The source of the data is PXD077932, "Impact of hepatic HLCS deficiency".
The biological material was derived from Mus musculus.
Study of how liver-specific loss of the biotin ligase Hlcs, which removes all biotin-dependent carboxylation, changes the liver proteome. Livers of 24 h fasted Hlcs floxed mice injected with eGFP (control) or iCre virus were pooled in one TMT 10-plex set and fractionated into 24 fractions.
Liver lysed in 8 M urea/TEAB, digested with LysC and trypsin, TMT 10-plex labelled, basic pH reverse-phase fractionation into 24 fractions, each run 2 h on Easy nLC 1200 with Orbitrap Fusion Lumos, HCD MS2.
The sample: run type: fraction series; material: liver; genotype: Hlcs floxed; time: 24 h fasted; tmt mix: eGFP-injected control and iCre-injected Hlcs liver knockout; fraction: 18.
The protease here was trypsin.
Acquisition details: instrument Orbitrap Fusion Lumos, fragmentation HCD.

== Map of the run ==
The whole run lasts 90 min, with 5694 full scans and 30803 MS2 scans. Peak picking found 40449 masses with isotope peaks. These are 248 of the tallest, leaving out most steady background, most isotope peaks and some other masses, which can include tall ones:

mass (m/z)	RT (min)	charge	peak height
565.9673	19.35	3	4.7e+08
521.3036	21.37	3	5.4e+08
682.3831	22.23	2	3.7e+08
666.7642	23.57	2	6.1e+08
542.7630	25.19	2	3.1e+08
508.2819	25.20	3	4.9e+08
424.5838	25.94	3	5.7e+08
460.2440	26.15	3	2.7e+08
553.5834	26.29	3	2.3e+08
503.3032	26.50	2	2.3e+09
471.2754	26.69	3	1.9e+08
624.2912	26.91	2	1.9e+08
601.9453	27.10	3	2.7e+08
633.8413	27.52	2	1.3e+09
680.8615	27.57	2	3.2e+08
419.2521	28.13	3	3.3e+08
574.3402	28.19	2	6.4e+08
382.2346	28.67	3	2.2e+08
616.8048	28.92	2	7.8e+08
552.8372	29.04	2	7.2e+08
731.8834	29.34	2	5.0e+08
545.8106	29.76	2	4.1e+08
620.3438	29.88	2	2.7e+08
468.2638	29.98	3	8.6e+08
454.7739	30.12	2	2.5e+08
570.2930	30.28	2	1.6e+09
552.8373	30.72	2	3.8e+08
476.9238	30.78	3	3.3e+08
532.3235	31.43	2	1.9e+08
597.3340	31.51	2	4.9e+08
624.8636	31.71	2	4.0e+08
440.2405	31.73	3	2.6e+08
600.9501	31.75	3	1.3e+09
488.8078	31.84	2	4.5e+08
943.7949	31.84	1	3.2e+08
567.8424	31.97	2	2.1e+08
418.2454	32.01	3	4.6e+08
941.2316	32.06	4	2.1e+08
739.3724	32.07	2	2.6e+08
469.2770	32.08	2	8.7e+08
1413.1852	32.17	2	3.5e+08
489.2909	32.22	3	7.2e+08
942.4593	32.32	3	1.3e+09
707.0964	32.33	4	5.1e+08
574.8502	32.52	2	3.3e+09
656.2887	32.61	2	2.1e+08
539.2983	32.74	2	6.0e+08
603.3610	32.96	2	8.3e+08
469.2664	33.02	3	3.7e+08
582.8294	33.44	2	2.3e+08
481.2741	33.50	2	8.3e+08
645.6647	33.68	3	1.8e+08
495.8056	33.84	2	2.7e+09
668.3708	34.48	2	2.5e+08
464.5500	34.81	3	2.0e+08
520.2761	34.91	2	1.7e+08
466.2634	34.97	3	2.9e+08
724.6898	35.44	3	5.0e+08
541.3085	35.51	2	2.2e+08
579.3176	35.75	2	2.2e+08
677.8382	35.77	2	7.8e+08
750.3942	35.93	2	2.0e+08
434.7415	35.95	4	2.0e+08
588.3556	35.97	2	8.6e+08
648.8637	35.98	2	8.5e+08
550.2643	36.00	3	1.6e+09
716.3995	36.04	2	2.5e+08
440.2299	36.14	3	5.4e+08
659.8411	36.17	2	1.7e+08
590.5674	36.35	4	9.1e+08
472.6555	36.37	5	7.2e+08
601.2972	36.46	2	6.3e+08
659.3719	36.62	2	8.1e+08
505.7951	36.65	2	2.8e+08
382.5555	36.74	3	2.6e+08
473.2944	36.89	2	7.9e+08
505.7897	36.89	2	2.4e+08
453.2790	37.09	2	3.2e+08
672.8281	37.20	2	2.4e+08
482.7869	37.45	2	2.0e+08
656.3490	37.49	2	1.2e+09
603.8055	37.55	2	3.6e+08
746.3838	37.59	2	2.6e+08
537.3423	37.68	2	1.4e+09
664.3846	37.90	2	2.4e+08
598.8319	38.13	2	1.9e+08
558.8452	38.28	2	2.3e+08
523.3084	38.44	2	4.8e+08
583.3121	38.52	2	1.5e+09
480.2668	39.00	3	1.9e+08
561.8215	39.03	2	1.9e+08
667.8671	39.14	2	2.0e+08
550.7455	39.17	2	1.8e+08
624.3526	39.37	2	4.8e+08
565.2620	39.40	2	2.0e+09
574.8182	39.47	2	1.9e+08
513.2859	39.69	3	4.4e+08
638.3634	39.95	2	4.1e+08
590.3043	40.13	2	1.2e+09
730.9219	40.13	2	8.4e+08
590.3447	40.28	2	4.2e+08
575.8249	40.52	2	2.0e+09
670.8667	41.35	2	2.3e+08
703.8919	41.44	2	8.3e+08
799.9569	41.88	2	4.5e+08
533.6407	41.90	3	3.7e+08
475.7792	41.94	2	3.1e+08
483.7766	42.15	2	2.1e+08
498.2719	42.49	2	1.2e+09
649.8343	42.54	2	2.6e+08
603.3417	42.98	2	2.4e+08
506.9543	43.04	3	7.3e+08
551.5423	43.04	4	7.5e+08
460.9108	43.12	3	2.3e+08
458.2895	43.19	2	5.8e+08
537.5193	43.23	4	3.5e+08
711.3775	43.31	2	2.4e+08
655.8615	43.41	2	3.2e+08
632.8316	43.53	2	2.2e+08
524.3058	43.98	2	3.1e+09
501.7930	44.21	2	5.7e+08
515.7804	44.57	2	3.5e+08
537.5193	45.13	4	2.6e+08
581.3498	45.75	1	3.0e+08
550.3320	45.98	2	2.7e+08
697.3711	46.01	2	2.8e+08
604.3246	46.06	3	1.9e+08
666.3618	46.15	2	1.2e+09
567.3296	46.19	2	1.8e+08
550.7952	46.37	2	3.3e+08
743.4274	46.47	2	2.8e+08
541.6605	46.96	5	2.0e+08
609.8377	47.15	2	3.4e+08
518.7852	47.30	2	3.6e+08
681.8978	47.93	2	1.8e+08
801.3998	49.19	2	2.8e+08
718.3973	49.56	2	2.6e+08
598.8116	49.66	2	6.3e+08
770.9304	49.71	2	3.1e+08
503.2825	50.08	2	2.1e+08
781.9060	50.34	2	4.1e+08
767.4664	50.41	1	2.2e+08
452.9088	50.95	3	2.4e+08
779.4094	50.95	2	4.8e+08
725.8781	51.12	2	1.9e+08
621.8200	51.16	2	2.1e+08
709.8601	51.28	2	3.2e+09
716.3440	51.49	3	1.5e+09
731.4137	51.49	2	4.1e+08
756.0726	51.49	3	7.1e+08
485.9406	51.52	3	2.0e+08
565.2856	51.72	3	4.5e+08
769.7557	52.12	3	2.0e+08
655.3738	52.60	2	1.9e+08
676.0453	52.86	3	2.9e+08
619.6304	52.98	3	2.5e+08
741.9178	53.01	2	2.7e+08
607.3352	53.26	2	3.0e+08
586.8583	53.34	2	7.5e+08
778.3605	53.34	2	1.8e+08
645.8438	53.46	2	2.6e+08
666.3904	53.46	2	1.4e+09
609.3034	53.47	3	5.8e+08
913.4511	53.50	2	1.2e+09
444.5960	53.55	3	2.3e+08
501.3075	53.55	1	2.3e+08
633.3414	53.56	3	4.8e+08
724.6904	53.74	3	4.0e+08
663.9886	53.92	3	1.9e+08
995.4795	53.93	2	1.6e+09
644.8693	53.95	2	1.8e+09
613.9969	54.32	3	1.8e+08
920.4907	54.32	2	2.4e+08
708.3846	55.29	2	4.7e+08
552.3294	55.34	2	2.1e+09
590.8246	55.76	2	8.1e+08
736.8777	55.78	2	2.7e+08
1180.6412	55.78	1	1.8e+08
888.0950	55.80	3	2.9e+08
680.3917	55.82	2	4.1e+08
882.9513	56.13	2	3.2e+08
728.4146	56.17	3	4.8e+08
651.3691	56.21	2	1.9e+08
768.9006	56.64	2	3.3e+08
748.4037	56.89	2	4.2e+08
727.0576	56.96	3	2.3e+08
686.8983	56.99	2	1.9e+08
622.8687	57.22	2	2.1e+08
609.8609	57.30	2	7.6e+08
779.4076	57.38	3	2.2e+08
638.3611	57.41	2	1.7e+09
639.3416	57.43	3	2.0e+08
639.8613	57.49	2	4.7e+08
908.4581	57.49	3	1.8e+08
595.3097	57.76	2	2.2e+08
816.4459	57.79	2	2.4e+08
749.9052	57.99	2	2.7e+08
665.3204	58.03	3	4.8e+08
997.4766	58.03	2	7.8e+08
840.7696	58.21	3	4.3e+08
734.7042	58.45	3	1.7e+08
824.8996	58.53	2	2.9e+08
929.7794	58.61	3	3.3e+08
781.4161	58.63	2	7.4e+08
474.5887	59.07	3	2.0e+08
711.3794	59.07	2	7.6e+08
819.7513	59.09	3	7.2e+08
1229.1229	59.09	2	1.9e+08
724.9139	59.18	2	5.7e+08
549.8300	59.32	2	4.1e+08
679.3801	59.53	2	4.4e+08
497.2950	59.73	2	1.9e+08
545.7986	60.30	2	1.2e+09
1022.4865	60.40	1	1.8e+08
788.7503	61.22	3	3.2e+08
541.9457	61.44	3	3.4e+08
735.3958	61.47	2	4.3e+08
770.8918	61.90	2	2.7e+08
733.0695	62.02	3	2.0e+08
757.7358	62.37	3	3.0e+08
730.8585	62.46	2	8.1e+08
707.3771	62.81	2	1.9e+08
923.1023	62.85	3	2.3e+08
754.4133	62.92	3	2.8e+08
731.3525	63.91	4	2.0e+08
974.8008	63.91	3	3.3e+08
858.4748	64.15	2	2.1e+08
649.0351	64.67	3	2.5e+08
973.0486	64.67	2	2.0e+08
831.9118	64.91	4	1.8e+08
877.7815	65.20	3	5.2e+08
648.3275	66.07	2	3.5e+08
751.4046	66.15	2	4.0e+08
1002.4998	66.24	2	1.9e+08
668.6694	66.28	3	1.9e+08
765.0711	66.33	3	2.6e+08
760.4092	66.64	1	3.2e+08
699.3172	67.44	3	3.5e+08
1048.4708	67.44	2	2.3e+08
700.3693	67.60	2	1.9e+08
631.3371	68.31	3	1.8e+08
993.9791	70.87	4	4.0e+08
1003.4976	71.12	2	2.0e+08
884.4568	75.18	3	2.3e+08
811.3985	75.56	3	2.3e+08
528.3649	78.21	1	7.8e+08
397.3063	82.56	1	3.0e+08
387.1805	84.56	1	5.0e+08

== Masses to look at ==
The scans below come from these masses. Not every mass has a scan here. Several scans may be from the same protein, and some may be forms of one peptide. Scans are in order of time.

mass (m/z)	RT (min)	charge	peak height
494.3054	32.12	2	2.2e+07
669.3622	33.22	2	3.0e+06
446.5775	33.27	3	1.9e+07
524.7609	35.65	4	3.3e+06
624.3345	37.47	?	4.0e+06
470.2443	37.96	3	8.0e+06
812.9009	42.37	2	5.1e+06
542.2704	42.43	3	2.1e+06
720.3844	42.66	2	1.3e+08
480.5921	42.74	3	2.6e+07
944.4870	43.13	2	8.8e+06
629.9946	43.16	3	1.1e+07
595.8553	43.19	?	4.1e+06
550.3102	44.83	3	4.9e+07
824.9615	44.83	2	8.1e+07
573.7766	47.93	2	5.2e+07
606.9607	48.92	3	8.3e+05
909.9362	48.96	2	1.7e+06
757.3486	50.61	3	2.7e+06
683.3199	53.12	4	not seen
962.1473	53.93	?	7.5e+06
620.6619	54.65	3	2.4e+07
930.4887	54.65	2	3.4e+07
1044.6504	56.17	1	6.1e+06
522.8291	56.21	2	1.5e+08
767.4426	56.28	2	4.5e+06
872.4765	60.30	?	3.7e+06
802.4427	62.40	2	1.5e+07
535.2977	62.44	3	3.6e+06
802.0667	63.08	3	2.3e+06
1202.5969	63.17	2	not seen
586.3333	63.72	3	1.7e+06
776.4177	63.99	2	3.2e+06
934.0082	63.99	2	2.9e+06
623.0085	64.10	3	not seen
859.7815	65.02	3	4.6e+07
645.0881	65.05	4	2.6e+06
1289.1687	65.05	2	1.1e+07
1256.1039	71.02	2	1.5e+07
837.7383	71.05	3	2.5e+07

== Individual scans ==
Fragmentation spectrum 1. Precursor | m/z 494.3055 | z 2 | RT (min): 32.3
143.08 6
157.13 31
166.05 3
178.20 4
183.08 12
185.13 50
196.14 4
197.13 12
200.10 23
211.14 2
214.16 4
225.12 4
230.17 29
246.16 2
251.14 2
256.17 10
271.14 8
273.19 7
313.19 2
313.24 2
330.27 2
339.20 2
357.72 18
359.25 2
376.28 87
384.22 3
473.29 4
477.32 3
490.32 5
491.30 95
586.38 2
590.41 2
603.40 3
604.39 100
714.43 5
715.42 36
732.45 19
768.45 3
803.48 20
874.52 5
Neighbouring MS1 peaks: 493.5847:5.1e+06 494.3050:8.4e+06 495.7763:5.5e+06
Sequence: LAAQLDK(+229.16)
Certainty: very high, 99%
Protein: Hydroxylysine kinase (Hykk, Q5U5V2)
Peaks accounted for:
143.08: int. AA
157.13: a2
185.13: b2
200.10: int. AQ
230.17: whole tag
256.17: b3
271.14: int. AAQ
313.19: int. AQL
357.72: y4-H2O++
359.25: y1-NH3
376.28: y1
384.22: b4
473.29: y2-H2O
491.30: y2
586.38: y3-H2O
604.39: y3
714.43: y4-H2O
715.42: y4-NH3
732.45: y4
803.48: y5
874.52: y6

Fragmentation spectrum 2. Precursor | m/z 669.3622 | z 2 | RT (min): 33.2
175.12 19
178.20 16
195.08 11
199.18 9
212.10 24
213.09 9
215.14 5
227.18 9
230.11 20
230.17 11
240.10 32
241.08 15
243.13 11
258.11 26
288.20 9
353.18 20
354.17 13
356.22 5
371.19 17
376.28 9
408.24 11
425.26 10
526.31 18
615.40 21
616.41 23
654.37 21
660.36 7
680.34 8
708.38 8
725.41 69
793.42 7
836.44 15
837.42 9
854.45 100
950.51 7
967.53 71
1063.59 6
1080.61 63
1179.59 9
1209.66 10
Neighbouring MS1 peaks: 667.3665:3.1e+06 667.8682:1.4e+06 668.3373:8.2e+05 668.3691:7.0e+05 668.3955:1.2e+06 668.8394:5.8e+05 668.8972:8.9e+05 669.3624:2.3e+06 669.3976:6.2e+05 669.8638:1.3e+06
Sequence: QELLEAQTHIR
Certainty: very high, 99%
Protein: Dehydrogenase/reductase SDR family member 11 (Dhrs11, Q3U0B3)
Peaks accounted for:
175.12: y1
199.18: int. LL-CO
215.14: int. EL-CO
227.18: int. LL
230.11: a2
240.10: b2-H2O
241.08: b2-NH3
243.13: int. EL
258.11: b2
288.20: y2
353.18: b3-H2O
354.17: b3-NH3
356.22: int. ELL
371.19: b3
408.24: y3-NH3
425.26: y3
526.31: y4
654.37: y5
660.36: prec-H2O++
708.38: y6-NH3
725.41: y6
836.44: y7-H2O
837.42: y7-NH3
854.45: y7
950.51: y8-NH3
967.53: y8
1063.59: y9-NH3
1080.61: y9
1209.66: y10

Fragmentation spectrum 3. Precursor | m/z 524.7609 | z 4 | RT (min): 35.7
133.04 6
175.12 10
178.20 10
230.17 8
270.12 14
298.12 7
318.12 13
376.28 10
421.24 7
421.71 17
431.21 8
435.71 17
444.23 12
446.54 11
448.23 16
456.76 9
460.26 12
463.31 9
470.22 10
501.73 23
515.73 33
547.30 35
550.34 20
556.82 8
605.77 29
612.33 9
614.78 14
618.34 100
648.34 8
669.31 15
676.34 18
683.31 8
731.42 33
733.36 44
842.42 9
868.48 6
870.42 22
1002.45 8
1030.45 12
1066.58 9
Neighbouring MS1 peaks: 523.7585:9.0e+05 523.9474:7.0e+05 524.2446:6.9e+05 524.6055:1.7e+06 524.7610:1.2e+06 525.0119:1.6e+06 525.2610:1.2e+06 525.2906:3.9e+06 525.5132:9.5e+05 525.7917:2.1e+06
Sequence: (+229.16)-TESEGHC(+57.02)PTHIAVLC(+57.02)R
Certainty: very high, 99%
Protein: Peroxisomal carnitine O-octanoyltransferase (Crot, Q9DC50)
Peaks accounted for:
133.04: C(cam) immonium
175.12: y1
230.17: whole tag
318.12: y2-NH3
431.21: y3-NH3
435.71: b6++
444.23: int. AVLC(+57.02)
448.23: y3
460.26: b2
515.73: b7++
605.77: b9-H2O++
614.78: b9++
618.34: y5
648.34: a4
676.34: b4
683.31: b10++
731.42: y6
733.36: b5
842.42: a6
868.48: y7
870.42: b6
1002.45: a7
1030.45: b7
1066.58: y9

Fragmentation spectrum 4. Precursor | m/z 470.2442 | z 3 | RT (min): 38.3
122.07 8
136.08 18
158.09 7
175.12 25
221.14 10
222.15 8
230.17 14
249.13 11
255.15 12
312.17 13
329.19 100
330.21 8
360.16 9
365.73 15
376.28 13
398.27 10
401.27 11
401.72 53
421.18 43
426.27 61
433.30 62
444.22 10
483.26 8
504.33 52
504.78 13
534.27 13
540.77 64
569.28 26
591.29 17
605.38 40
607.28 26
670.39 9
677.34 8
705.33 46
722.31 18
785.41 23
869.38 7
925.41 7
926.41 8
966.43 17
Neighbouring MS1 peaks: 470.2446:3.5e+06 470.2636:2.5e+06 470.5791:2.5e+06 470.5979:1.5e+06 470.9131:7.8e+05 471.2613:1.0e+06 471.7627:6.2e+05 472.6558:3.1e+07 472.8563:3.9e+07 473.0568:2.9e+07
Sequence: (+229.16)-GRPFDYN(+0.98)GPR
Certainty: very high, 99%
Protein: Protein disulfide-isomerase A4 (Pdia4, P08003)
Peaks accounted for:
136.08: Y immonium
158.09: y1-NH3
175.12: y1
222.15: b2++
230.17: whole tag
255.15: y2-NH3
312.17: y3-NH3
329.19: y3
360.16: int. PFD
401.72: b5++
426.27: b2-NH3
444.22: y4
483.26: b6++
540.77: b7++
569.28: b8++
607.28: y5
670.39: b4-NH3
722.31: y6
785.41: b5-NH3
869.38: y7
966.43: y8

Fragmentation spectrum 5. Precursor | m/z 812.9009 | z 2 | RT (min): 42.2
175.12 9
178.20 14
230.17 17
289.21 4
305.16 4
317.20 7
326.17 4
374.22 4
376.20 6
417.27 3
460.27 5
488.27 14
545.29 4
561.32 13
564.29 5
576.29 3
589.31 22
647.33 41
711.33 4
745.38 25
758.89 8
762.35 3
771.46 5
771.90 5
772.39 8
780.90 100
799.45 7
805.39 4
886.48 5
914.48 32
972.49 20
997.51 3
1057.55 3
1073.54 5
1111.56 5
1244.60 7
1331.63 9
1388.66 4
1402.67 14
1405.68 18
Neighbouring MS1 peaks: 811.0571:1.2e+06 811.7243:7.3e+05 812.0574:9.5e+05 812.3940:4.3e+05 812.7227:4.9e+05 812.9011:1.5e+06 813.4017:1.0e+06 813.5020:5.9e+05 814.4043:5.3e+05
Sequence: (+229.16)-SGNTPLDM(+15.99)NQFR
Certainty: very high, 99%
Protein: Peroxisomal carnitine O-octanoyltransferase (Crot, Q9DC50)
Peaks accounted for:
175.12: y1
230.17: whole tag
289.21: a1
305.16: y2-NH3
317.20: b1
326.17: int. PLD
374.22: b2
460.27: a3
488.27: b3
561.32: a4
564.29: y4
589.31: b4
647.33: y5-CH4SO
711.33: y5
762.35: y6-CH4SO
771.46: a6
780.90: prec-CH4SO++
799.45: b6
886.48: a7
914.48: b7
972.49: y8-CH4SO
997.51: b8-CH4SO
1073.54: y9-CH4SO
1111.56: b9-CH4SO
1244.60: y11-CH4SO

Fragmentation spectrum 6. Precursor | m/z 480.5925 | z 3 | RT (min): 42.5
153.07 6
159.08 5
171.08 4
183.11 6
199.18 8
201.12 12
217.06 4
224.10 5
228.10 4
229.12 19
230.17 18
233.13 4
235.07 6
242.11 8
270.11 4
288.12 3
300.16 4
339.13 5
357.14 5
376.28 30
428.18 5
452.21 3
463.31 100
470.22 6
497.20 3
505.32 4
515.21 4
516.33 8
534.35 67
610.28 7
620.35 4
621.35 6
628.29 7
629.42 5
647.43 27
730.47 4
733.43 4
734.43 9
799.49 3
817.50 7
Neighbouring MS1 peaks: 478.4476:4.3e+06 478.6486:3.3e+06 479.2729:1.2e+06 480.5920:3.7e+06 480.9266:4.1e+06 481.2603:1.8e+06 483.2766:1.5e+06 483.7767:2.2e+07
Sequence: IDATSASM(+15.99)LASK(+229.16)
Certainty: very high, 99%
Protein: Protein disulfide-isomerase A4 (Pdia4, P08003)
Peaks accounted for:
159.08: int. SA
201.12: a2
217.06: int. SM(+15.99)-H2O
229.12: b2
230.17: whole tag
235.07: int. SM(+15.99)
270.11: int. DAT-H2O
288.12: int. DAT
300.16: b3
376.28: y1
463.31: y2
470.22: b5-H2O
516.33: y3-H2O
534.35: y3
628.29: b7-H2O
629.42: y4-H2O
647.43: y4
730.47: y5-CH4SO
817.50: y6-CH4SO

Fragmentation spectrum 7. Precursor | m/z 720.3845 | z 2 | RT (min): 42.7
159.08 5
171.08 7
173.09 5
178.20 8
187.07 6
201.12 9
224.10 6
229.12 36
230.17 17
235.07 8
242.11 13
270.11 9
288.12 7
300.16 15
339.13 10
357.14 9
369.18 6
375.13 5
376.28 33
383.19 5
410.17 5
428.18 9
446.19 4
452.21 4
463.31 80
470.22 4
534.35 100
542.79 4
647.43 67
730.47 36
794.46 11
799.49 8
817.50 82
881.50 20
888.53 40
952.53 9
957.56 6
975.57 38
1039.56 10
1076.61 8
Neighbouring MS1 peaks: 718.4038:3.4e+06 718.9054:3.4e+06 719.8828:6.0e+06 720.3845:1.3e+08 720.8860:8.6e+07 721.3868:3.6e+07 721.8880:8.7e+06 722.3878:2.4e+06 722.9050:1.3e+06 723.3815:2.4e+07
Same neutral mass as scan 6, in a different charge state and at about the same time. Shared peaks include scan 6's b2, b3, y1, y2, y3 and y4.
Sequence: IDATSASM(+15.99)LASK(+229.16)
Certainty: very high, 99%
Protein: Protein disulfide-isomerase A4 (Pdia4, P08003)
Peaks accounted for:
159.08: int. SA
173.09: int. AT
187.07: int. DA
201.12: a2
229.12: b2
230.17: whole tag
235.07: int. SM(+15.99)
270.11: int. DAT-H2O
288.12: int. DAT
300.16: b3
376.28: y1
383.19: b4-H2O
463.31: y2
470.22: b5-H2O
534.35: y3
647.43: y4
730.47: y5-CH4SO
794.46: y5
817.50: y6-CH4SO
881.50: y6
888.53: y7-CH4SO
952.53: y7
975.57: y8-CH4SO
1039.56: y8
1076.61: y9-CH4SO

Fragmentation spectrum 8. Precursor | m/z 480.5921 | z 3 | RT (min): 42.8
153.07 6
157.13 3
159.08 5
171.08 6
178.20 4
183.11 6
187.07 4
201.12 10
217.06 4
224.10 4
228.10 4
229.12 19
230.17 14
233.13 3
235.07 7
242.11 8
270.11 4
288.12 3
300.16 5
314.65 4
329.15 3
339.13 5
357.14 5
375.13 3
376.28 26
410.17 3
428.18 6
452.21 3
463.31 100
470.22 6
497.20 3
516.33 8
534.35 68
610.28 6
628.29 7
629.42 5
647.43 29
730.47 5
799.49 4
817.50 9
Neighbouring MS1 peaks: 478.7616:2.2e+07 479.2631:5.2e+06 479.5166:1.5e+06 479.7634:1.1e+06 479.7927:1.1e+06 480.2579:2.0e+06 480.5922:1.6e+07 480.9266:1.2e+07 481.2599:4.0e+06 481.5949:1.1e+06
The same neutral mass as scan 7, in a different charge state and at about the same time. The peaks in common include that scan's b2, b3, y1, y2, y3 and y4.
Sequence: IDATSASM(+15.99)LASK(+229.16)
Certainty: very high, 99%
Protein: Protein disulfide-isomerase A4 (Pdia4, P08003)
Peaks accounted for:
159.08: int. SA
187.07: int. DA
201.12: a2
217.06: int. SM(+15.99)-H2O
229.12: b2
230.17: whole tag
235.07: int. SM(+15.99)
270.11: int. DAT-H2O
288.12: int. DAT
300.16: b3
376.28: y1
463.31: y2
470.22: b5-H2O
516.33: y3-H2O
534.35: y3
628.29: b7-H2O
629.42: y4-H2O
647.43: y4
730.47: y5-CH4SO
817.50: y6-CH4SO

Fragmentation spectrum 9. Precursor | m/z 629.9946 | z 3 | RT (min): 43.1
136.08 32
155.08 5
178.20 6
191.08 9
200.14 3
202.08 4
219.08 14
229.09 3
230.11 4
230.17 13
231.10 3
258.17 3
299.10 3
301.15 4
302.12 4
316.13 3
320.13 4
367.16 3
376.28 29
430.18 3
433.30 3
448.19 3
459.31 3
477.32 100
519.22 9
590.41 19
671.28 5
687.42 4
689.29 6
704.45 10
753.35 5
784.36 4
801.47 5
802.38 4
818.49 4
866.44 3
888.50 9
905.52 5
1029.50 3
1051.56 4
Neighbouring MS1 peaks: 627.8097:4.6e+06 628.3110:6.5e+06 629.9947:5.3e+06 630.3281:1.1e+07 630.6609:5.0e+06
Sequence: M(+15.99)ATQASTLYSNNITK(+229.16)
Certainty: very high, 99%
Protein: NAD(P) transhydrogenase, mitochondrial (Nnt, Q61941)
Peaks accounted for:
136.08: Y immonium
155.08: b2-CH4SO
191.08: a2
202.08: int. SN
219.08: b2
229.09: int. NN
230.11: int. TQ
230.17: whole tag
301.15: int. ATQ
302.12: b3-H2O
316.13: int. SNN
320.13: b3
376.28: y1
430.18: b4-H2O
448.19: b4
459.31: y2-H2O
477.32: y2
519.22: b5
590.41: y3
687.42: y4-NH3
689.29: b7-H2O
704.45: y4
801.47: y5-NH3
802.38: b8-H2O
818.49: y5
888.50: y6-NH3
905.52: y6
1051.56: y7-NH3

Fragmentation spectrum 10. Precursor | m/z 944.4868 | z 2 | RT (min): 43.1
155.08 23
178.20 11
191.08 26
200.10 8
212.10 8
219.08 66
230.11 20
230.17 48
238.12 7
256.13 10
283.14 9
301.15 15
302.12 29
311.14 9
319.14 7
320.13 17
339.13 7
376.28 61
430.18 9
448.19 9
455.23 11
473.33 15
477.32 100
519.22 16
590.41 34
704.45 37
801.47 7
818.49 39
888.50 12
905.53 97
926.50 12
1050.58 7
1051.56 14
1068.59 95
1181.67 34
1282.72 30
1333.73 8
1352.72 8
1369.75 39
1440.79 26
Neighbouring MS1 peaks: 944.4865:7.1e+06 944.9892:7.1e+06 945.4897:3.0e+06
The same neutral mass as scan 9, at another charge and at about the same time. The peaks in common include that scan's b4, b5, y1, y2, y3, y4, y5 and y6.
Sequence: M(+15.99)ATQASTLYSNNITK(+229.16)
Certainty: very high, 99%
Protein: NAD(P) transhydrogenase, mitochondrial (Nnt, Q61941)
Peaks accounted for:
155.08: b2-CH4SO
191.08: a2
200.10: int. QA
212.10: int. TQ-H2O
219.08: b2
230.11: int. TQ
230.17: whole tag
256.13: b3-CH4SO
283.14: int. ATQ-H2O
301.15: int. ATQ
302.12: b3-H2O
320.13: b3
376.28: y1
430.18: b4-H2O
448.19: b4
455.23: b5-CH4SO
477.32: y2
519.22: b5
590.41: y3
704.45: y4
801.47: y5-NH3
818.49: y5
888.50: y6-NH3
905.53: y6
1050.58: y7-H2O
1051.56: y7-NH3
1068.59: y7
1181.67: y8
1282.72: y9
1352.72: y10-NH3
1369.75: y10
1440.79: y11

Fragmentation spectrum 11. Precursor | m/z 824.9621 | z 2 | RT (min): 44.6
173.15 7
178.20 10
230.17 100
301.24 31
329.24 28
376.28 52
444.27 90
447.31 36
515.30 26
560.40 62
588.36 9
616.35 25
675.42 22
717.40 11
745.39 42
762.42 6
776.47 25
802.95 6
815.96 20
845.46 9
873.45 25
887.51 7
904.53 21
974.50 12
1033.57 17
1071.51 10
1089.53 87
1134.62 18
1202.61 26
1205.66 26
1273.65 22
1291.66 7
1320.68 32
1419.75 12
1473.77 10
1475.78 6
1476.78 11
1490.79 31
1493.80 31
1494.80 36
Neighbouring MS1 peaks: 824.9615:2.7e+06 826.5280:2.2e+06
Sequence: (+229.16)-VDATEQTDLAK(+229.16)
Certainty: very high, 99%
Protein: Protein disulfide-isomerase A4 (Pdia4, P08003)
Peaks accounted for:
230.17: whole tag
301.24: a1
329.24: b1
376.28: y1
444.27: b2
447.31: y2
515.30: b3
560.40: y3
588.36: a4
616.35: b4
675.42: y4
717.40: a5
745.39: b5
776.47: y5
815.96: prec-H2O++
845.46: a6
873.45: b6
887.51: y6-NH3
904.53: y6
974.50: b7
1033.57: y7
1071.51: b8-H2O
1089.53: b8
1134.62: y8
1202.61: b9
1205.66: y9
1273.65: b10
1320.68: y10

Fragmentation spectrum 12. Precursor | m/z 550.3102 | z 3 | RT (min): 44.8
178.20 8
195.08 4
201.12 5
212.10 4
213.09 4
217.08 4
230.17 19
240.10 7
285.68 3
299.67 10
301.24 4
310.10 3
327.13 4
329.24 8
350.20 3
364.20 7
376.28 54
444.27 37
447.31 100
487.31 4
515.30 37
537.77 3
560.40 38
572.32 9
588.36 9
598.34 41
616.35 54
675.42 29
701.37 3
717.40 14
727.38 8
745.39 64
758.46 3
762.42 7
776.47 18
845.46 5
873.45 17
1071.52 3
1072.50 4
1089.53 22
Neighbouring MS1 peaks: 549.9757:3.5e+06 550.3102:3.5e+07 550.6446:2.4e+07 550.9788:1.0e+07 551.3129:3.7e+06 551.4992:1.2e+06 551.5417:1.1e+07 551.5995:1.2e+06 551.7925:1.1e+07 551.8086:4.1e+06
The same neutral mass as scan 11, at another charge and at about the same time. Recurring here: that scan's b5, b6, b8, y1, y2, y3, y4 and y5.
Sequence: (+229.16)-VDATEQTDLAK(+229.16)
Certainty: very high, 99%
Protein: Protein disulfide-isomerase A4 (Pdia4, P08003)
Peaks accounted for:
217.08: int. TD
230.17: whole tag
301.24: a1
329.24: b1
376.28: y1
444.27: b2
447.31: y2
487.31: a3
515.30: b3
560.40: y3
588.36: a4
598.34: b4-H2O
616.35: b4
675.42: y4
717.40: a5
727.38: b5-H2O
745.39: b5
758.46: y5-H2O
776.47: y5
845.46: a6
873.45: b6
1071.52: b8-H2O
1072.50: b8-NH3
1089.53: b8

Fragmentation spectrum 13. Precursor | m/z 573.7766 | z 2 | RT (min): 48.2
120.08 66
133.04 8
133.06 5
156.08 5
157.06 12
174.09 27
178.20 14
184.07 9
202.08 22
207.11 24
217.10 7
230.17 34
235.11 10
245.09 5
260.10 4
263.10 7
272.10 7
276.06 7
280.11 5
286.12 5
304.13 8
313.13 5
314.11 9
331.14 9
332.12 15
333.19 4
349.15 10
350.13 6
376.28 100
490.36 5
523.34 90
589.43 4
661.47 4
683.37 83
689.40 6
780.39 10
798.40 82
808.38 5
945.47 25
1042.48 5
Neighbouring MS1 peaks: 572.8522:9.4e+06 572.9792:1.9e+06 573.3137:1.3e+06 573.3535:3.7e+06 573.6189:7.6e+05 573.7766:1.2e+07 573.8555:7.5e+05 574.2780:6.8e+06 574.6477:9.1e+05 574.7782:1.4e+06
Sequence: NSFDC(+57.02)FK(+229.16)
Certainty: very high, 98%
Protein: Electrogenic aspartate/glutamate antiporter SLC25A13, mitochondrial (Slc25a13, Q9QXX4) (or a close relative)
Peaks accounted for:
120.08: F immonium
133.04: C(cam) immonium
174.09: a2
184.07: b2-H2O
202.08: b2
207.11: int. SF-CO
217.10: int. SF-H2O
230.17: whole tag
235.11: int. SF
263.10: int. FD
276.06: int. DC(+57.02)
331.14: b3-H2O
332.12: b3-NH3
349.15: b3
350.13: int. SFD
376.28: y1
523.34: y2
683.37: y3
780.39: y4-H2O
798.40: y4
945.47: y5

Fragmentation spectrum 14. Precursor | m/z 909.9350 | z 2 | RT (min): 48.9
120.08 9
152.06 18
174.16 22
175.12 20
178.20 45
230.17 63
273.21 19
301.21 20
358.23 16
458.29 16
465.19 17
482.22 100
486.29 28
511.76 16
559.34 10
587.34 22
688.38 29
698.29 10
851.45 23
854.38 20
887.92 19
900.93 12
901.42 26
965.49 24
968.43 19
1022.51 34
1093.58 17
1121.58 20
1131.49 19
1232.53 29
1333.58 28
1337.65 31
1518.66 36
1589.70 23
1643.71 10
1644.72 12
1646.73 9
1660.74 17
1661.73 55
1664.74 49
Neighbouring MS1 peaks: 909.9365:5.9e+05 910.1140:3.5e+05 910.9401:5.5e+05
Sequence: (+229.16)-AGQTTYNGVTDC(+57.02)FR
Certainty: very high, 99%
Protein: Electrogenic aspartate/glutamate antiporter SLC25A13, mitochondrial (Slc25a13, Q9QXX4)
Peaks accounted for:
120.08: F immonium
175.12: y1
230.17: whole tag
273.21: a1
301.21: b1
358.23: b2
458.29: a3
465.19: y3-NH3
482.22: y3
486.29: b3
559.34: a4
587.34: b4
688.38: b5
698.29: y5
851.45: b6
854.38: y7
900.93: prec-H2O++
901.42: prec-NH3++
965.49: b7
968.43: y8
1022.51: b8
1093.58: a9
1121.58: b9
1131.49: y9
1232.53: y10
1333.58: y11
1337.65: b11
1518.66: y13

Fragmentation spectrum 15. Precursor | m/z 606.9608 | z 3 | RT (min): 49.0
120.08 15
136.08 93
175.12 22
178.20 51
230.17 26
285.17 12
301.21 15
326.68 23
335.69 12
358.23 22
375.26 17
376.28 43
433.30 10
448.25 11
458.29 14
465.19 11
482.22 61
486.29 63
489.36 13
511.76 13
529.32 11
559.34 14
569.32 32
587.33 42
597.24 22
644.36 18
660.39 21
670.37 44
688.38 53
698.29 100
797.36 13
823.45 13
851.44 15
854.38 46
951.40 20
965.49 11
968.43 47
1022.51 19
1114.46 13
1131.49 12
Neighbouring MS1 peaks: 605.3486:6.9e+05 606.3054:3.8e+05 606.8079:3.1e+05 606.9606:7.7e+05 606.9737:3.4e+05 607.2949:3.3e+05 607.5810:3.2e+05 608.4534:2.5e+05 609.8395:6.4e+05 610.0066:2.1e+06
The same neutral mass as scan 14, at another charge and at about the same time. Shared peaks include scan 14's b7, b8, y1, y3, y5, y7, y8 and y9.
Sequence: (+229.16)-AGQTTYNGVTDC(+57.02)FR
Certainty: very high, 99%
Protein: Electrogenic aspartate/glutamate antiporter SLC25A13, mitochondrial (Slc25a13, Q9QXX4)
Peaks accounted for:
120.08: F immonium
136.08: Y immonium
175.12: y1
230.17: whole tag
301.21: b1
358.23: b2
458.29: a3
465.19: y3-NH3
482.22: y3
486.29: b3
559.34: a4
569.32: b4-H2O
587.33: b4
597.24: y4
660.39: a5
670.37: b5-H2O
688.38: b5
698.29: y5
797.36: y6
823.45: a6
851.44: b6
854.38: y7
951.40: y8-NH3
965.49: b7
968.43: y8
1022.51: b8
1114.46: y9-NH3
1131.49: y9

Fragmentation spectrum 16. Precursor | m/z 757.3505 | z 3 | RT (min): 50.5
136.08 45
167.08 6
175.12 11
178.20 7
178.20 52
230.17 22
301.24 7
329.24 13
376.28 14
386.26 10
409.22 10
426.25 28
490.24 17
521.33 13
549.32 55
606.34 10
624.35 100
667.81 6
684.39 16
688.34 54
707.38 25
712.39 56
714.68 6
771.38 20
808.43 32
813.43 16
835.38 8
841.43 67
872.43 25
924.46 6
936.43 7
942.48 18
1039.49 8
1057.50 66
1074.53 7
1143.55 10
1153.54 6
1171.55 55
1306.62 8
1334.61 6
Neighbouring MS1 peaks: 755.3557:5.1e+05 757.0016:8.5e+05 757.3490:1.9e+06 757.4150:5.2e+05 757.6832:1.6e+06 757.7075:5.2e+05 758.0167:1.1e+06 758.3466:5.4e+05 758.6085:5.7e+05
Sequence: (+229.16)-VGYYETDNYTM(+15.99)PTPAM(+15.99)R
Certainty: very high, 99%
Protein: Fatty-acid amide hydrolase 1 (Faah, O08914)
Peaks accounted for:
136.08: Y immonium
175.12: y1
230.17: whole tag
301.24: a1
329.24: b1
386.26: b2
426.25: y4-CH4SO
490.24: y4
521.33: a3
549.32: b3
624.35: y6-CH4SO
684.39: a4
688.34: y6
712.39: b4
771.38: y7-CH4SO
813.43: a5
835.38: y7
841.43: b5
872.43: y8-CH4SO
924.46: b6-H2O
936.43: y8
942.48: b6
1039.49: b7-H2O
1057.50: b7
1143.55: a8
1153.54: b8-H2O
1171.55: b8
1306.62: a9
1334.61: b9

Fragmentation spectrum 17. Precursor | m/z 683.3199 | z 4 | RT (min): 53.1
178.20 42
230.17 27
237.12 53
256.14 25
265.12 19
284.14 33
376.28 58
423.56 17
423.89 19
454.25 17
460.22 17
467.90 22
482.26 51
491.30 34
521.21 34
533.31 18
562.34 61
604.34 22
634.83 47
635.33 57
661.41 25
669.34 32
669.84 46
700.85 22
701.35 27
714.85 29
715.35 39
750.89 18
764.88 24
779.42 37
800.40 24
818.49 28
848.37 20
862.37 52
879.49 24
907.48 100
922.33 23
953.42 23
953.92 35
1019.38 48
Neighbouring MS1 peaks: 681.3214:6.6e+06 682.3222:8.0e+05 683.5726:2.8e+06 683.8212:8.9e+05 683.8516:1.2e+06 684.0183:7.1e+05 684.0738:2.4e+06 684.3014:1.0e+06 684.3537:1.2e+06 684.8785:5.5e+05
Sequence: (+229.16)-ERFPSLHGDC(+57.02)VALPNGDDGEC(+57.02)R
Certainty: low, 60%
Protein: Kininogen-1 (Kng1, O08677), if the peptide is right
Peaks accounted for:
230.17: whole tag
423.56: b9+++
423.89: b9+++ M+1
521.21: y4
634.83: b9++
635.33: b9++ M+1
714.85: b10++
715.35: b10++ M+1
922.33: y8
1019.38: y9

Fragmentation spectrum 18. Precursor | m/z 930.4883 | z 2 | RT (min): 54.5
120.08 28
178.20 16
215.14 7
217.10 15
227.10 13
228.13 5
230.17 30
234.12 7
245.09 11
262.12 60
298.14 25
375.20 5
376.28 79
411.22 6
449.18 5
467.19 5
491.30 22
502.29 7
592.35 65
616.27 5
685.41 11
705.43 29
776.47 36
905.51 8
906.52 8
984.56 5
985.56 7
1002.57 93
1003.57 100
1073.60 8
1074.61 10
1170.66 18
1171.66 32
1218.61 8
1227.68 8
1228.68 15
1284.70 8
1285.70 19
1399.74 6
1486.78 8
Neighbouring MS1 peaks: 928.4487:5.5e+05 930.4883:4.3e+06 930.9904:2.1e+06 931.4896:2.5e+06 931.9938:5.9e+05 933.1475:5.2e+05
Sequence: FNISNGGPAPEAITDK(+229.16)
Certainty: very high, 99%
Protein: Phosphoglucomutase-1 (Pgm1, Q9D0F9)
Peaks accounted for:
120.08: F immonium
215.14: int. IT
227.10: int. PE
228.13: int. NI
230.17: whole tag
234.12: a2
245.09: b2-NH3
262.12: b2
298.14: int. APE
375.20: b3
376.28: y1
411.22: int. PEAI
491.30: y2
592.35: y3
616.27: b6-NH3
705.43: y4
776.47: y5
905.51: y6
906.52: y6 M+1
984.56: y7-H2O
1002.57: y7
1003.57: y7 M+1
1073.60: y8
1074.61: y8 M+1
1170.66: y9
1227.68: y10
1284.70: y11

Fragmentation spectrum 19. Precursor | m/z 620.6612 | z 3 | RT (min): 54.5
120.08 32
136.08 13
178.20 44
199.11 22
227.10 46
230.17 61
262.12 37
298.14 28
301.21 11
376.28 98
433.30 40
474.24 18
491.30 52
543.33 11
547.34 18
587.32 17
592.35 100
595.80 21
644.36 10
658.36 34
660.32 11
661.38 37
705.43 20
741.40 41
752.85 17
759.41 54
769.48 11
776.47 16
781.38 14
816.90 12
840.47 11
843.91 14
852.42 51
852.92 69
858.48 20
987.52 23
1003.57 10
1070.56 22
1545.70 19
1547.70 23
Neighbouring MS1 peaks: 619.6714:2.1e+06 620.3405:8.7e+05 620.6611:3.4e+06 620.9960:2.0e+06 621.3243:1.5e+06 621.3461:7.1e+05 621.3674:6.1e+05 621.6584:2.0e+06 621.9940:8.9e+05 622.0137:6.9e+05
Same neutral mass as scan 18, at another charge and at about the same time. The peaks in common include that scan's b2, y1, y2, y3, y4 and y5.
Sequence: FNISNGGPAPEAITDK(+229.16)
Certainty: high, 90%
Protein: Phosphoglucomutase-1 (Pgm1, Q9D0F9)
Peaks accounted for:
120.08: F immonium
230.17: whole tag
262.12: b2
298.14: int. APE
376.28: y1
491.30: y2
592.35: y3
705.43: y4
776.47: y5

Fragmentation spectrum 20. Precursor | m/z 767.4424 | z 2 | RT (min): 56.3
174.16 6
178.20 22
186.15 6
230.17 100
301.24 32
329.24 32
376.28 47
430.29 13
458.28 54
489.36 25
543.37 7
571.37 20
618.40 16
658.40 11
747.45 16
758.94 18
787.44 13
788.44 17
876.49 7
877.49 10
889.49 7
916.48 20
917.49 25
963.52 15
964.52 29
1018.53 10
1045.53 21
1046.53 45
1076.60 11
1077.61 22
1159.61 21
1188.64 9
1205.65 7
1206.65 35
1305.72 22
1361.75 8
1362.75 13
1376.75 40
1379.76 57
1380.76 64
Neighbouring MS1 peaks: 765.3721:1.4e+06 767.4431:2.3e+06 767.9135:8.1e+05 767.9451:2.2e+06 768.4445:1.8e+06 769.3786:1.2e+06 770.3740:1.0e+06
Sequence: (+229.16)-VELSEEELK(+229.16)
Certainty: very high, 99%
Protein: X-ray repair cross-complementing protein 6 (Xrcc6, P23475)
Peaks accounted for:
230.17: whole tag
301.24: a1
329.24: b1
376.28: y1
430.29: a2
458.28: b2
489.36: y2
543.37: a3
571.37: b3
618.40: y3
658.40: b4
747.45: y4
787.44: b5
876.49: y5
916.48: b6
963.52: y6
1045.53: b7
1076.60: y7
1205.65: y8

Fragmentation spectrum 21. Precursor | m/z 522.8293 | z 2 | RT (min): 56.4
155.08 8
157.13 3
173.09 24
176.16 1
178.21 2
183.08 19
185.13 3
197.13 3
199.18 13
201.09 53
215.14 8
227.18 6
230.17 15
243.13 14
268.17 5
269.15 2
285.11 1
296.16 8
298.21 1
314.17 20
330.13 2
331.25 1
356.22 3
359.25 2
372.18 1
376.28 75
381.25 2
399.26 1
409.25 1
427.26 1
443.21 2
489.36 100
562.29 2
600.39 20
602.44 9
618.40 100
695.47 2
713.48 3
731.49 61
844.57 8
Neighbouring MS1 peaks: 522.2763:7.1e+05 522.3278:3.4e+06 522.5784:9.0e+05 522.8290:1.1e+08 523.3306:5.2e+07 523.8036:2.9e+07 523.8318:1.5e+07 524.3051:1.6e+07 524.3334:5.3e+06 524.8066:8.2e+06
Sequence: EALLELK(+229.16)
Certainty: very high, 98%
Protein: L-gulonolactone oxidase (Gulo, P58710)
Peaks accounted for:
157.13: int. AL-CO
173.09: a2
183.08: b2-H2O
185.13: int. AL
199.18: int. LL-CO
201.09: b2
215.14: int. LE-CO
227.18: int. LL
230.17: whole tag
243.13: int. LE
296.16: b3-H2O
298.21: int. ALL
314.17: b3
356.22: int. LLE
359.25: y1-NH3
376.28: y1
399.26: a4
409.25: b4-H2O
427.26: b4
489.36: y2
600.39: y3-H2O
618.40: y3
713.48: y4-H2O
731.49: y4
844.57: y5

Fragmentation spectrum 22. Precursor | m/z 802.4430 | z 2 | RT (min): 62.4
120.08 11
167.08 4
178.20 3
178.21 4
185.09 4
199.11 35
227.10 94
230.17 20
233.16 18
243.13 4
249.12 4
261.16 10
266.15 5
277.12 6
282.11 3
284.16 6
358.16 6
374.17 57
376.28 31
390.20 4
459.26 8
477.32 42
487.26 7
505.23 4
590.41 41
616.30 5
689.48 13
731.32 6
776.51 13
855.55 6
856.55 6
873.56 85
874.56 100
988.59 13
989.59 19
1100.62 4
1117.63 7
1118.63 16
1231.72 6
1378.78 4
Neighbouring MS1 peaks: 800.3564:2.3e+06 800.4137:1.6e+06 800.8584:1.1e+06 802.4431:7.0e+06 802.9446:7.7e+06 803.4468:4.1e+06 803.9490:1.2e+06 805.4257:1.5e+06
Sequence: PEFLEDPSVLTK(+229.16)
Certainty: very high, 99%
Protein: Lamina-associated polypeptide 2, isoforms beta/delta/epsilon/gamma (Tmpo, Q61029)
Peaks accounted for:
120.08: F immonium
167.08: int. PS-H2O
185.09: int. PS
199.11: a2
227.10: b2
230.17: whole tag
233.16: int. FL-CO
243.13: int. LE
249.12: int. EF-CO
261.16: int. FL
266.15: int. PSV-H2O
277.12: int. EF
284.16: int. PSV
358.16: int. LED
374.17: b3
376.28: y1
390.20: int. EFL
459.26: a4
477.32: y2
487.26: b4
505.23: int. FLED
590.41: y3
616.30: b5
689.48: y4
731.32: b6
776.51: y5
855.55: y6-H2O
856.55: y6-H2O M+1
873.56: y6
988.59: y7
1117.63: y8

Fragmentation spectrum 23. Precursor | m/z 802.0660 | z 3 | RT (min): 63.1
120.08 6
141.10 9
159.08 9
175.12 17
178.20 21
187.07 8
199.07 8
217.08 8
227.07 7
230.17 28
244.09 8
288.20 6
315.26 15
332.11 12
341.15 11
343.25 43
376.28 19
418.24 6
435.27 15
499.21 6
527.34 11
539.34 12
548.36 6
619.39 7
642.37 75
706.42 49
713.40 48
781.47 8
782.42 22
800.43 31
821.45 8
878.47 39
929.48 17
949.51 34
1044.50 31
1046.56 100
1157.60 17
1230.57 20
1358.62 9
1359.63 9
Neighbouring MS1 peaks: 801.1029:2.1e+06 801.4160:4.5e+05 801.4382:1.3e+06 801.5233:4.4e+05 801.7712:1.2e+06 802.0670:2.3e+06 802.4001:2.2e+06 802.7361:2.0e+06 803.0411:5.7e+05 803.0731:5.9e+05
Sequence: (+229.16)-LPSDASEDADQPAGDSAIFLR
Certainty: very high, 99%
Protein: Coiled-coil domain-containing protein 22 (Ccdc22, Q9JIG7)
Peaks accounted for:
120.08: F immonium
159.08: int. AS
175.12: y1
187.07: int. DA
199.07: int. SE-H2O
217.08: int. SE
230.17: whole tag
244.09: int. DQ
288.20: y2
315.26: a1
332.11: int. SED
341.15: int. DQP
343.25: b1
418.24: y3-NH3
435.27: y3
499.21: int. PAGDSA
527.34: b3
548.36: y4
619.39: y5
642.37: b4
706.42: y6
713.40: b5
782.42: b6-H2O
800.43: b6
821.45: y7
878.47: y8
929.48: b7
949.51: y9
1044.50: b8
1046.56: y10
1157.60: y11-NH3
1230.57: b10
1358.62: b11
1359.63: b11 M+1

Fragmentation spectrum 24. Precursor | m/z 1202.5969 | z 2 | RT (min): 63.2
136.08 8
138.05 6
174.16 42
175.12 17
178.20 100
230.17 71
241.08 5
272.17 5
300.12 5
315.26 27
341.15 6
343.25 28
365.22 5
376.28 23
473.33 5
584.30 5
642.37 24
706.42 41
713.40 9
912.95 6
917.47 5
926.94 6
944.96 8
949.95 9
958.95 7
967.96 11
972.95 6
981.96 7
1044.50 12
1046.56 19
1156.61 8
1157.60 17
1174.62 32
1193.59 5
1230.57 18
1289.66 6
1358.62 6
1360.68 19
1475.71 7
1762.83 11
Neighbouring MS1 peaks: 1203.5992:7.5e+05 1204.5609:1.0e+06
Same neutral mass as scan 23, in a different charge state and at about the same time. Recurring here: scan 23's b4, b5, b8, b10, b11, y1, y6 and y10.
Sequence: (+229.16)-LPSDASEDADQPAGDSAIFLR
Certainty: very high, 99%
Protein: Coiled-coil domain-containing protein 22 (Ccdc22, Q9JIG7)
Peaks accounted for:
175.12: y1
230.17: whole tag
300.12: int. PSD
315.26: a1
341.15: int. DQP
343.25: b1
642.37: b4
706.42: y6
713.40: b5
1044.50: b8
1046.56: y10
1156.61: y11-H2O
1157.60: y11-NH3
1174.62: y11
1193.59: prec-H2O++
1230.57: b10
1289.66: y12
1358.62: b11
1360.68: y13
1475.71: y14
1762.83: y17

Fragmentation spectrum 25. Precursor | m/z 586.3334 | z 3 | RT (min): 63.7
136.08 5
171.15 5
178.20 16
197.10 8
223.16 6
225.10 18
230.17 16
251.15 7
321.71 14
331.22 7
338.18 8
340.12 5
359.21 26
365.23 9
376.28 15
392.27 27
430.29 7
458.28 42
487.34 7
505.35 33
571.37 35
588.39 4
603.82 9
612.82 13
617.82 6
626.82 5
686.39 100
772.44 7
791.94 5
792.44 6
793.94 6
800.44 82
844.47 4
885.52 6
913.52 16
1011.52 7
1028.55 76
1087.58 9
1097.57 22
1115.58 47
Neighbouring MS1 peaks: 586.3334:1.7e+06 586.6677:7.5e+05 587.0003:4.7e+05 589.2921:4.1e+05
Sequence: not identified

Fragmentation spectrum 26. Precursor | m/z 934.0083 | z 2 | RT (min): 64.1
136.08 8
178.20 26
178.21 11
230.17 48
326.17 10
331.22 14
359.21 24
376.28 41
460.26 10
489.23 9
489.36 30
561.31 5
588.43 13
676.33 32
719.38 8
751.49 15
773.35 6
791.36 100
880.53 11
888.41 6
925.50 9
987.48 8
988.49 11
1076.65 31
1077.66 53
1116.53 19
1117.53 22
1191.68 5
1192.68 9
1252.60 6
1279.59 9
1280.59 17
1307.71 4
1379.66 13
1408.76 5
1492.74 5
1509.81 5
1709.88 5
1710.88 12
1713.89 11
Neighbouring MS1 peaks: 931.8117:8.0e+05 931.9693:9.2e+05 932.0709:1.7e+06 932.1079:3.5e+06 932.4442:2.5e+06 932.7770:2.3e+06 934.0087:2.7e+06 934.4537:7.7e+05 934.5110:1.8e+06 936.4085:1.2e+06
Sequence: (+229.16)-ETTDDPVEYVLK(+229.16)
Certainty: very high, 99%
Protein: Hydroxylysine kinase (Hykk, Q5U5V2)
Peaks accounted for:
136.08: Y immonium
230.17: whole tag
326.17: int. PVE
331.22: a1
359.21: b1
376.28: y1
460.26: b2
489.23: int. PVEY
489.36: y2
561.31: b3
588.43: y3
676.33: b4
751.49: y4
773.35: b5-H2O
791.36: b5
880.53: y5
888.41: b6
925.50: prec-NH3++
987.48: b7
1076.65: y7
1116.53: b8
1117.53: b8 M+1
1191.68: y8
1279.59: b9

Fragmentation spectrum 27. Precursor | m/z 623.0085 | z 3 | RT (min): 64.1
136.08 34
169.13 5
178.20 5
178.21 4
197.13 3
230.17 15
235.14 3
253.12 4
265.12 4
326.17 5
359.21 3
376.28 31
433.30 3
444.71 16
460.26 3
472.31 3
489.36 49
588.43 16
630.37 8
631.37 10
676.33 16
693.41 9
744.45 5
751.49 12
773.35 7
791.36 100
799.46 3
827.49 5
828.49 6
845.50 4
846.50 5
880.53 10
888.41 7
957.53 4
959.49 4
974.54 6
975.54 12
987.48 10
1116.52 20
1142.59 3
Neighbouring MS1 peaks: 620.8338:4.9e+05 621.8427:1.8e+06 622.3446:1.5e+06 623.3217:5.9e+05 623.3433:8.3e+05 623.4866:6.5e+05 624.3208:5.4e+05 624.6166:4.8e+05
Same neutral mass as scan 26, at another charge and at about the same time. The peaks in common include scan 26's b6, b7, b8, y1, y2, y3, y4 and y5.
Sequence: (+229.16)-ETTDDPVEYVLK(+229.16)
Certainty: very high, 99%
Protein: Hydroxylysine kinase (Hykk, Q5U5V2)
Peaks accounted for:
136.08: Y immonium
169.13: int. PV-CO
197.13: int. PV
230.17: whole tag
326.17: int. PVE
359.21: b1
376.28: y1
460.26: b2
489.36: y2
588.43: y3
676.33: b4
751.49: y4
773.35: b5-H2O
791.36: b5
880.53: y5
888.41: b6
959.49: a7
987.48: b7
1116.52: b8

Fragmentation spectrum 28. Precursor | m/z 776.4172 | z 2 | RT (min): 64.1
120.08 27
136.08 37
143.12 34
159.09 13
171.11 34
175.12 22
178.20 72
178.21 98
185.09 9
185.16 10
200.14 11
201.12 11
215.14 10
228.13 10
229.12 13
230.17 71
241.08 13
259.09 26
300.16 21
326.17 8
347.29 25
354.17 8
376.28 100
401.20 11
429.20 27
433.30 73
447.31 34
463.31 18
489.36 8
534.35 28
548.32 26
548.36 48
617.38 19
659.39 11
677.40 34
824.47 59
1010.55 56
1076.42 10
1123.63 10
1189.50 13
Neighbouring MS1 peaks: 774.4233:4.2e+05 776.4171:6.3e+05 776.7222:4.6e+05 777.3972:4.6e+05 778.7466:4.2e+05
Sequence: AVEEIWFETAK(+229.16)
Certainty: very high, 99%
Protein: Hydroxylysine kinase (Hykk, Q5U5V2)
Peaks accounted for:
120.08: F immonium
143.12: a2
159.09: W immonium
171.11: b2
201.12: int. VE-CO
229.12: int. VE
230.17: whole tag
241.08: int. EE-H2O
259.09: int. EE
300.16: b3
376.28: y1
401.20: a4
429.20: b4
447.31: y2
548.36: y3
659.39: y4-H2O
677.40: y4
824.47: y5
1010.55: y6
1123.63: y7

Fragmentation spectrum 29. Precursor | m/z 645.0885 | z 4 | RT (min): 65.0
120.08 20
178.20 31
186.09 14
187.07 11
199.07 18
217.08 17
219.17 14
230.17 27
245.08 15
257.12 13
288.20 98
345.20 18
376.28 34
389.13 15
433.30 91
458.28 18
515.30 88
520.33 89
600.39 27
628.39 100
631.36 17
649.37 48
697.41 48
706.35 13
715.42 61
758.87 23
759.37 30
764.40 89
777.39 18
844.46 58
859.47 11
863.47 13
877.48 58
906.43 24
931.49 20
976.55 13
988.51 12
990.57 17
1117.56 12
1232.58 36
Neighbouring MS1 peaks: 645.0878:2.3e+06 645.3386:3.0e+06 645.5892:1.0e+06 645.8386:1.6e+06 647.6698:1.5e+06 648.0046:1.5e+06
Sequence: (+229.16)-DLGLSESGEDVNAAILDESGK(+229.16)
Certainty: very high, 99%
Protein: Protein disulfide-isomerase A4 (Pdia4, P08003)
Peaks accounted for:
186.09: int. NA
187.07: int. GE
199.07: int. SE-H2O
217.08: int. SE
230.17: whole tag
245.08: int. ED
257.12: int. NAA
345.20: b1
376.28: y1
389.13: int. SGED
433.30: y2
458.28: b2
515.30: b3
520.33: y3
600.39: a4
628.39: b4
631.36: y4-H2O
649.37: y4
697.41: b5-H2O
715.42: b5
764.40: y5
844.46: b6
859.47: y6-H2O
877.48: y6
931.49: b7
988.51: b8
990.57: y7
1117.56: b9
1232.58: b10

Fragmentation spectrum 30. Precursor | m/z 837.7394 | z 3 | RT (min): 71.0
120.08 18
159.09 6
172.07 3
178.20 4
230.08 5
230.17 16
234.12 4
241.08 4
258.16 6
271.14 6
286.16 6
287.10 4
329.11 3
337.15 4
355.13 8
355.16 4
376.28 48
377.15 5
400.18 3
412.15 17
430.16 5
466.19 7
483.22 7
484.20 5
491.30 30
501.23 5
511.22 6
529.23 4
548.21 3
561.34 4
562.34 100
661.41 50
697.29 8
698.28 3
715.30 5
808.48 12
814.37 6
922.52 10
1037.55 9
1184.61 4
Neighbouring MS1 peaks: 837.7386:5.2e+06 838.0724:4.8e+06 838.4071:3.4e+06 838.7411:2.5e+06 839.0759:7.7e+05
Sequence: EENGVWVLNDGNFDNFVADK(+229.16)
Certainty: very high, 99%
Protein: Protein disulfide-isomerase A4 (Pdia4, P08003)
Peaks accounted for:
120.08: F immonium
159.09: W immonium
172.07: int. NG
230.08: int. ND
230.17: whole tag
241.08: b2-H2O
258.16: int. VW-CO
271.14: int. NGV
286.16: int. VW
287.10: int. NDG
355.13: b3-H2O
376.28: y1
377.15: int. NFD
400.18: int. ENGV
412.15: b4-H2O
430.16: b4
491.30: y2
501.23: a5
511.22: b5-H2O
529.23: b5
562.34: y3
661.41: y4
697.29: b6-H2O
698.28: b6-NH3
715.30: b6
808.48: y5
814.37: b7
922.52: y6
1037.55: y7
1184.61: y8

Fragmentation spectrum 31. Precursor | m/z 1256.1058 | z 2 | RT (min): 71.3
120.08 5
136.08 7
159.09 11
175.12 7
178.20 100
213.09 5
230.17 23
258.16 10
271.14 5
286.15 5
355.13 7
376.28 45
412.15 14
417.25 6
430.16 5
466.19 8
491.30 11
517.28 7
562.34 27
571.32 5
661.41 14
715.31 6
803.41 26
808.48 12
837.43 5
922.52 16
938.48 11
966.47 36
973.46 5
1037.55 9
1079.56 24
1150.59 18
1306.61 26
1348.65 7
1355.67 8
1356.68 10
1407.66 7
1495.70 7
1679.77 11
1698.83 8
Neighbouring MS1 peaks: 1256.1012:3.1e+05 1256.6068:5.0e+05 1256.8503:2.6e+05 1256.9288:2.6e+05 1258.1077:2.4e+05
Same neutral mass as scan 30, in a different charge state and at about the same time. The peaks in common include scan 30's b6, y1, y2, y3, y4, y5, y6 and y7.
Sequence: EENGVWVLNDGNFDNFVADK(+229.16)
Certainty: very high, 99%
Protein: Protein disulfide-isomerase A4 (Pdia4, P08003)
Peaks accounted for:
120.08: F immonium
159.09: W immonium
230.17: whole tag
271.14: int. NGV
355.13: b3-H2O
376.28: y1
412.15: b4-H2O
430.16: b4
491.30: y2
562.34: y3
661.41: y4
715.31: b6
808.48: y5
922.52: y6
1037.55: y7
1355.67: y10
1356.68: y10 M+1

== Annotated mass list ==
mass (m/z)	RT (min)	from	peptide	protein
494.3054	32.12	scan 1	LAAQLDK(+229.16)	Hykk
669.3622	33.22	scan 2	QELLEAQTHIR	Dhrs11
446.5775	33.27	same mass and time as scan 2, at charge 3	QELLEAQTHIR	Dhrs11
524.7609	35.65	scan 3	(+229.16)-TESEGHC(+57.02)PTHIAVLC(+57.02)R	Crot
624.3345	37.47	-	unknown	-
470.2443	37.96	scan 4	(+229.16)-GRPFDYN(+0.98)GPR	Pdia4
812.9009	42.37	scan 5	(+229.16)-SGNTPLDM(+15.99)NQFR	Crot
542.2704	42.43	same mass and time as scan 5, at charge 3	(+229.16)-SGNTPLDM(+15.99)NQFR	Crot
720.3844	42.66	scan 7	IDATSASM(+15.99)LASK(+229.16)	Pdia4
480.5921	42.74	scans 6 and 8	IDATSASM(+15.99)LASK(+229.16)	Pdia4
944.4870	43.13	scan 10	M(+15.99)ATQASTLYSNNITK(+229.16)	Nnt
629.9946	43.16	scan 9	M(+15.99)ATQASTLYSNNITK(+229.16)	Nnt
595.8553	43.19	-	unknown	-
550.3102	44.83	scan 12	(+229.16)-VDATEQTDLAK(+229.16)	Pdia4
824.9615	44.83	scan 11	(+229.16)-VDATEQTDLAK(+229.16)	Pdia4
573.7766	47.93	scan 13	NSFDC(+57.02)FK(+229.16)	Slc25a13 (or a close relative)
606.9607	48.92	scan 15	(+229.16)-AGQTTYNGVTDC(+57.02)FR	Slc25a13
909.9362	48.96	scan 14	(+229.16)-AGQTTYNGVTDC(+57.02)FR	Slc25a13
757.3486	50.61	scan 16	(+229.16)-VGYYETDNYTM(+15.99)PTPAM(+15.99)R	Faah
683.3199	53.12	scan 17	(+229.16)-ERFPSLHGDC(+57.02)VALPNGDDGEC(+57.02)R (uncertain)	Kng1, if the peptide is right
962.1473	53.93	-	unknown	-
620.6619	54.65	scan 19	FNISNGGPAPEAITDK(+229.16)	Pgm1
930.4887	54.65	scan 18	FNISNGGPAPEAITDK(+229.16)	Pgm1
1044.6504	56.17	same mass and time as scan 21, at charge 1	EALLELK(+229.16)	Gulo
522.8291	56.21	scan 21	EALLELK(+229.16)	Gulo
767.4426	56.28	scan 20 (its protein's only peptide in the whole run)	(+229.16)-VELSEEELK(+229.16)	Xrcc6 (rests on one peptide)
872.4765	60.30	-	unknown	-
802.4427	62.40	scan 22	PEFLEDPSVLTK(+229.16)	Tmpo
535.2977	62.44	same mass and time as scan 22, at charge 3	PEFLEDPSVLTK(+229.16)	Tmpo
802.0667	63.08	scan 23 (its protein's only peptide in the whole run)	(+229.16)-LPSDASEDADQPAGDSAIFLR	Ccdc22 (rests on one peptide)
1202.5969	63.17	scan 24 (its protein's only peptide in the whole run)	(+229.16)-LPSDASEDADQPAGDSAIFLR	Ccdc22 (rests on one peptide)
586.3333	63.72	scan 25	unknown	-
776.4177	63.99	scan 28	AVEEIWFETAK(+229.16)	Hykk
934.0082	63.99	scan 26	(+229.16)-ETTDDPVEYVLK(+229.16)	Hykk
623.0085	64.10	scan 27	(+229.16)-ETTDDPVEYVLK(+229.16)	Hykk
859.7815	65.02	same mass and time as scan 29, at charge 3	(+229.16)-DLGLSESGEDVNAAILDESGK(+229.16)	Pdia4
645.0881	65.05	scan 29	(+229.16)-DLGLSESGEDVNAAILDESGK(+229.16)	Pdia4
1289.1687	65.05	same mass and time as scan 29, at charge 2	(+229.16)-DLGLSESGEDVNAAILDESGK(+229.16)	Pdia4
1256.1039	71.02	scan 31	EENGVWVLNDGNFDNFVADK(+229.16)	Pdia4
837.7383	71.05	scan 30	EENGVWVLNDGNFDNFVADK(+229.16)	Pdia4

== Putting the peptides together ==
- Scans 1, 26, 27 and 28: 3 peptides of Hydroxylysine kinase (Hykk, Q5U5V2). These scans cover residues 57-68, 153-159 and 358-368 of its 376 residues.
- Scans 3 and 5: 2 peptides of Peroxisomal carnitine O-octanoyltransferase (Crot, Q9DC50). These scans cover residues 149-160 and 182-197 of its 612 residues.
- Scans 4, 6, 7, 8, 11, 12, 29, 30 and 31: 5 peptides of Protein disulfide-isomerase A4 (Pdia4, P08003). These scans cover residues 53-72, 113-124, 228-238, 254-263 and 457-477 of its 638 residues.
- Scans 13, 14 and 15: 2 peptides of Electrogenic aspartate/glutamate antiporter SLC25A13, mitochondrial (Slc25a13, Q9QXX4). These scans cover residues 374-380 and 555-568 of its 676 residues. 1 of the peptides could also come from a close relative.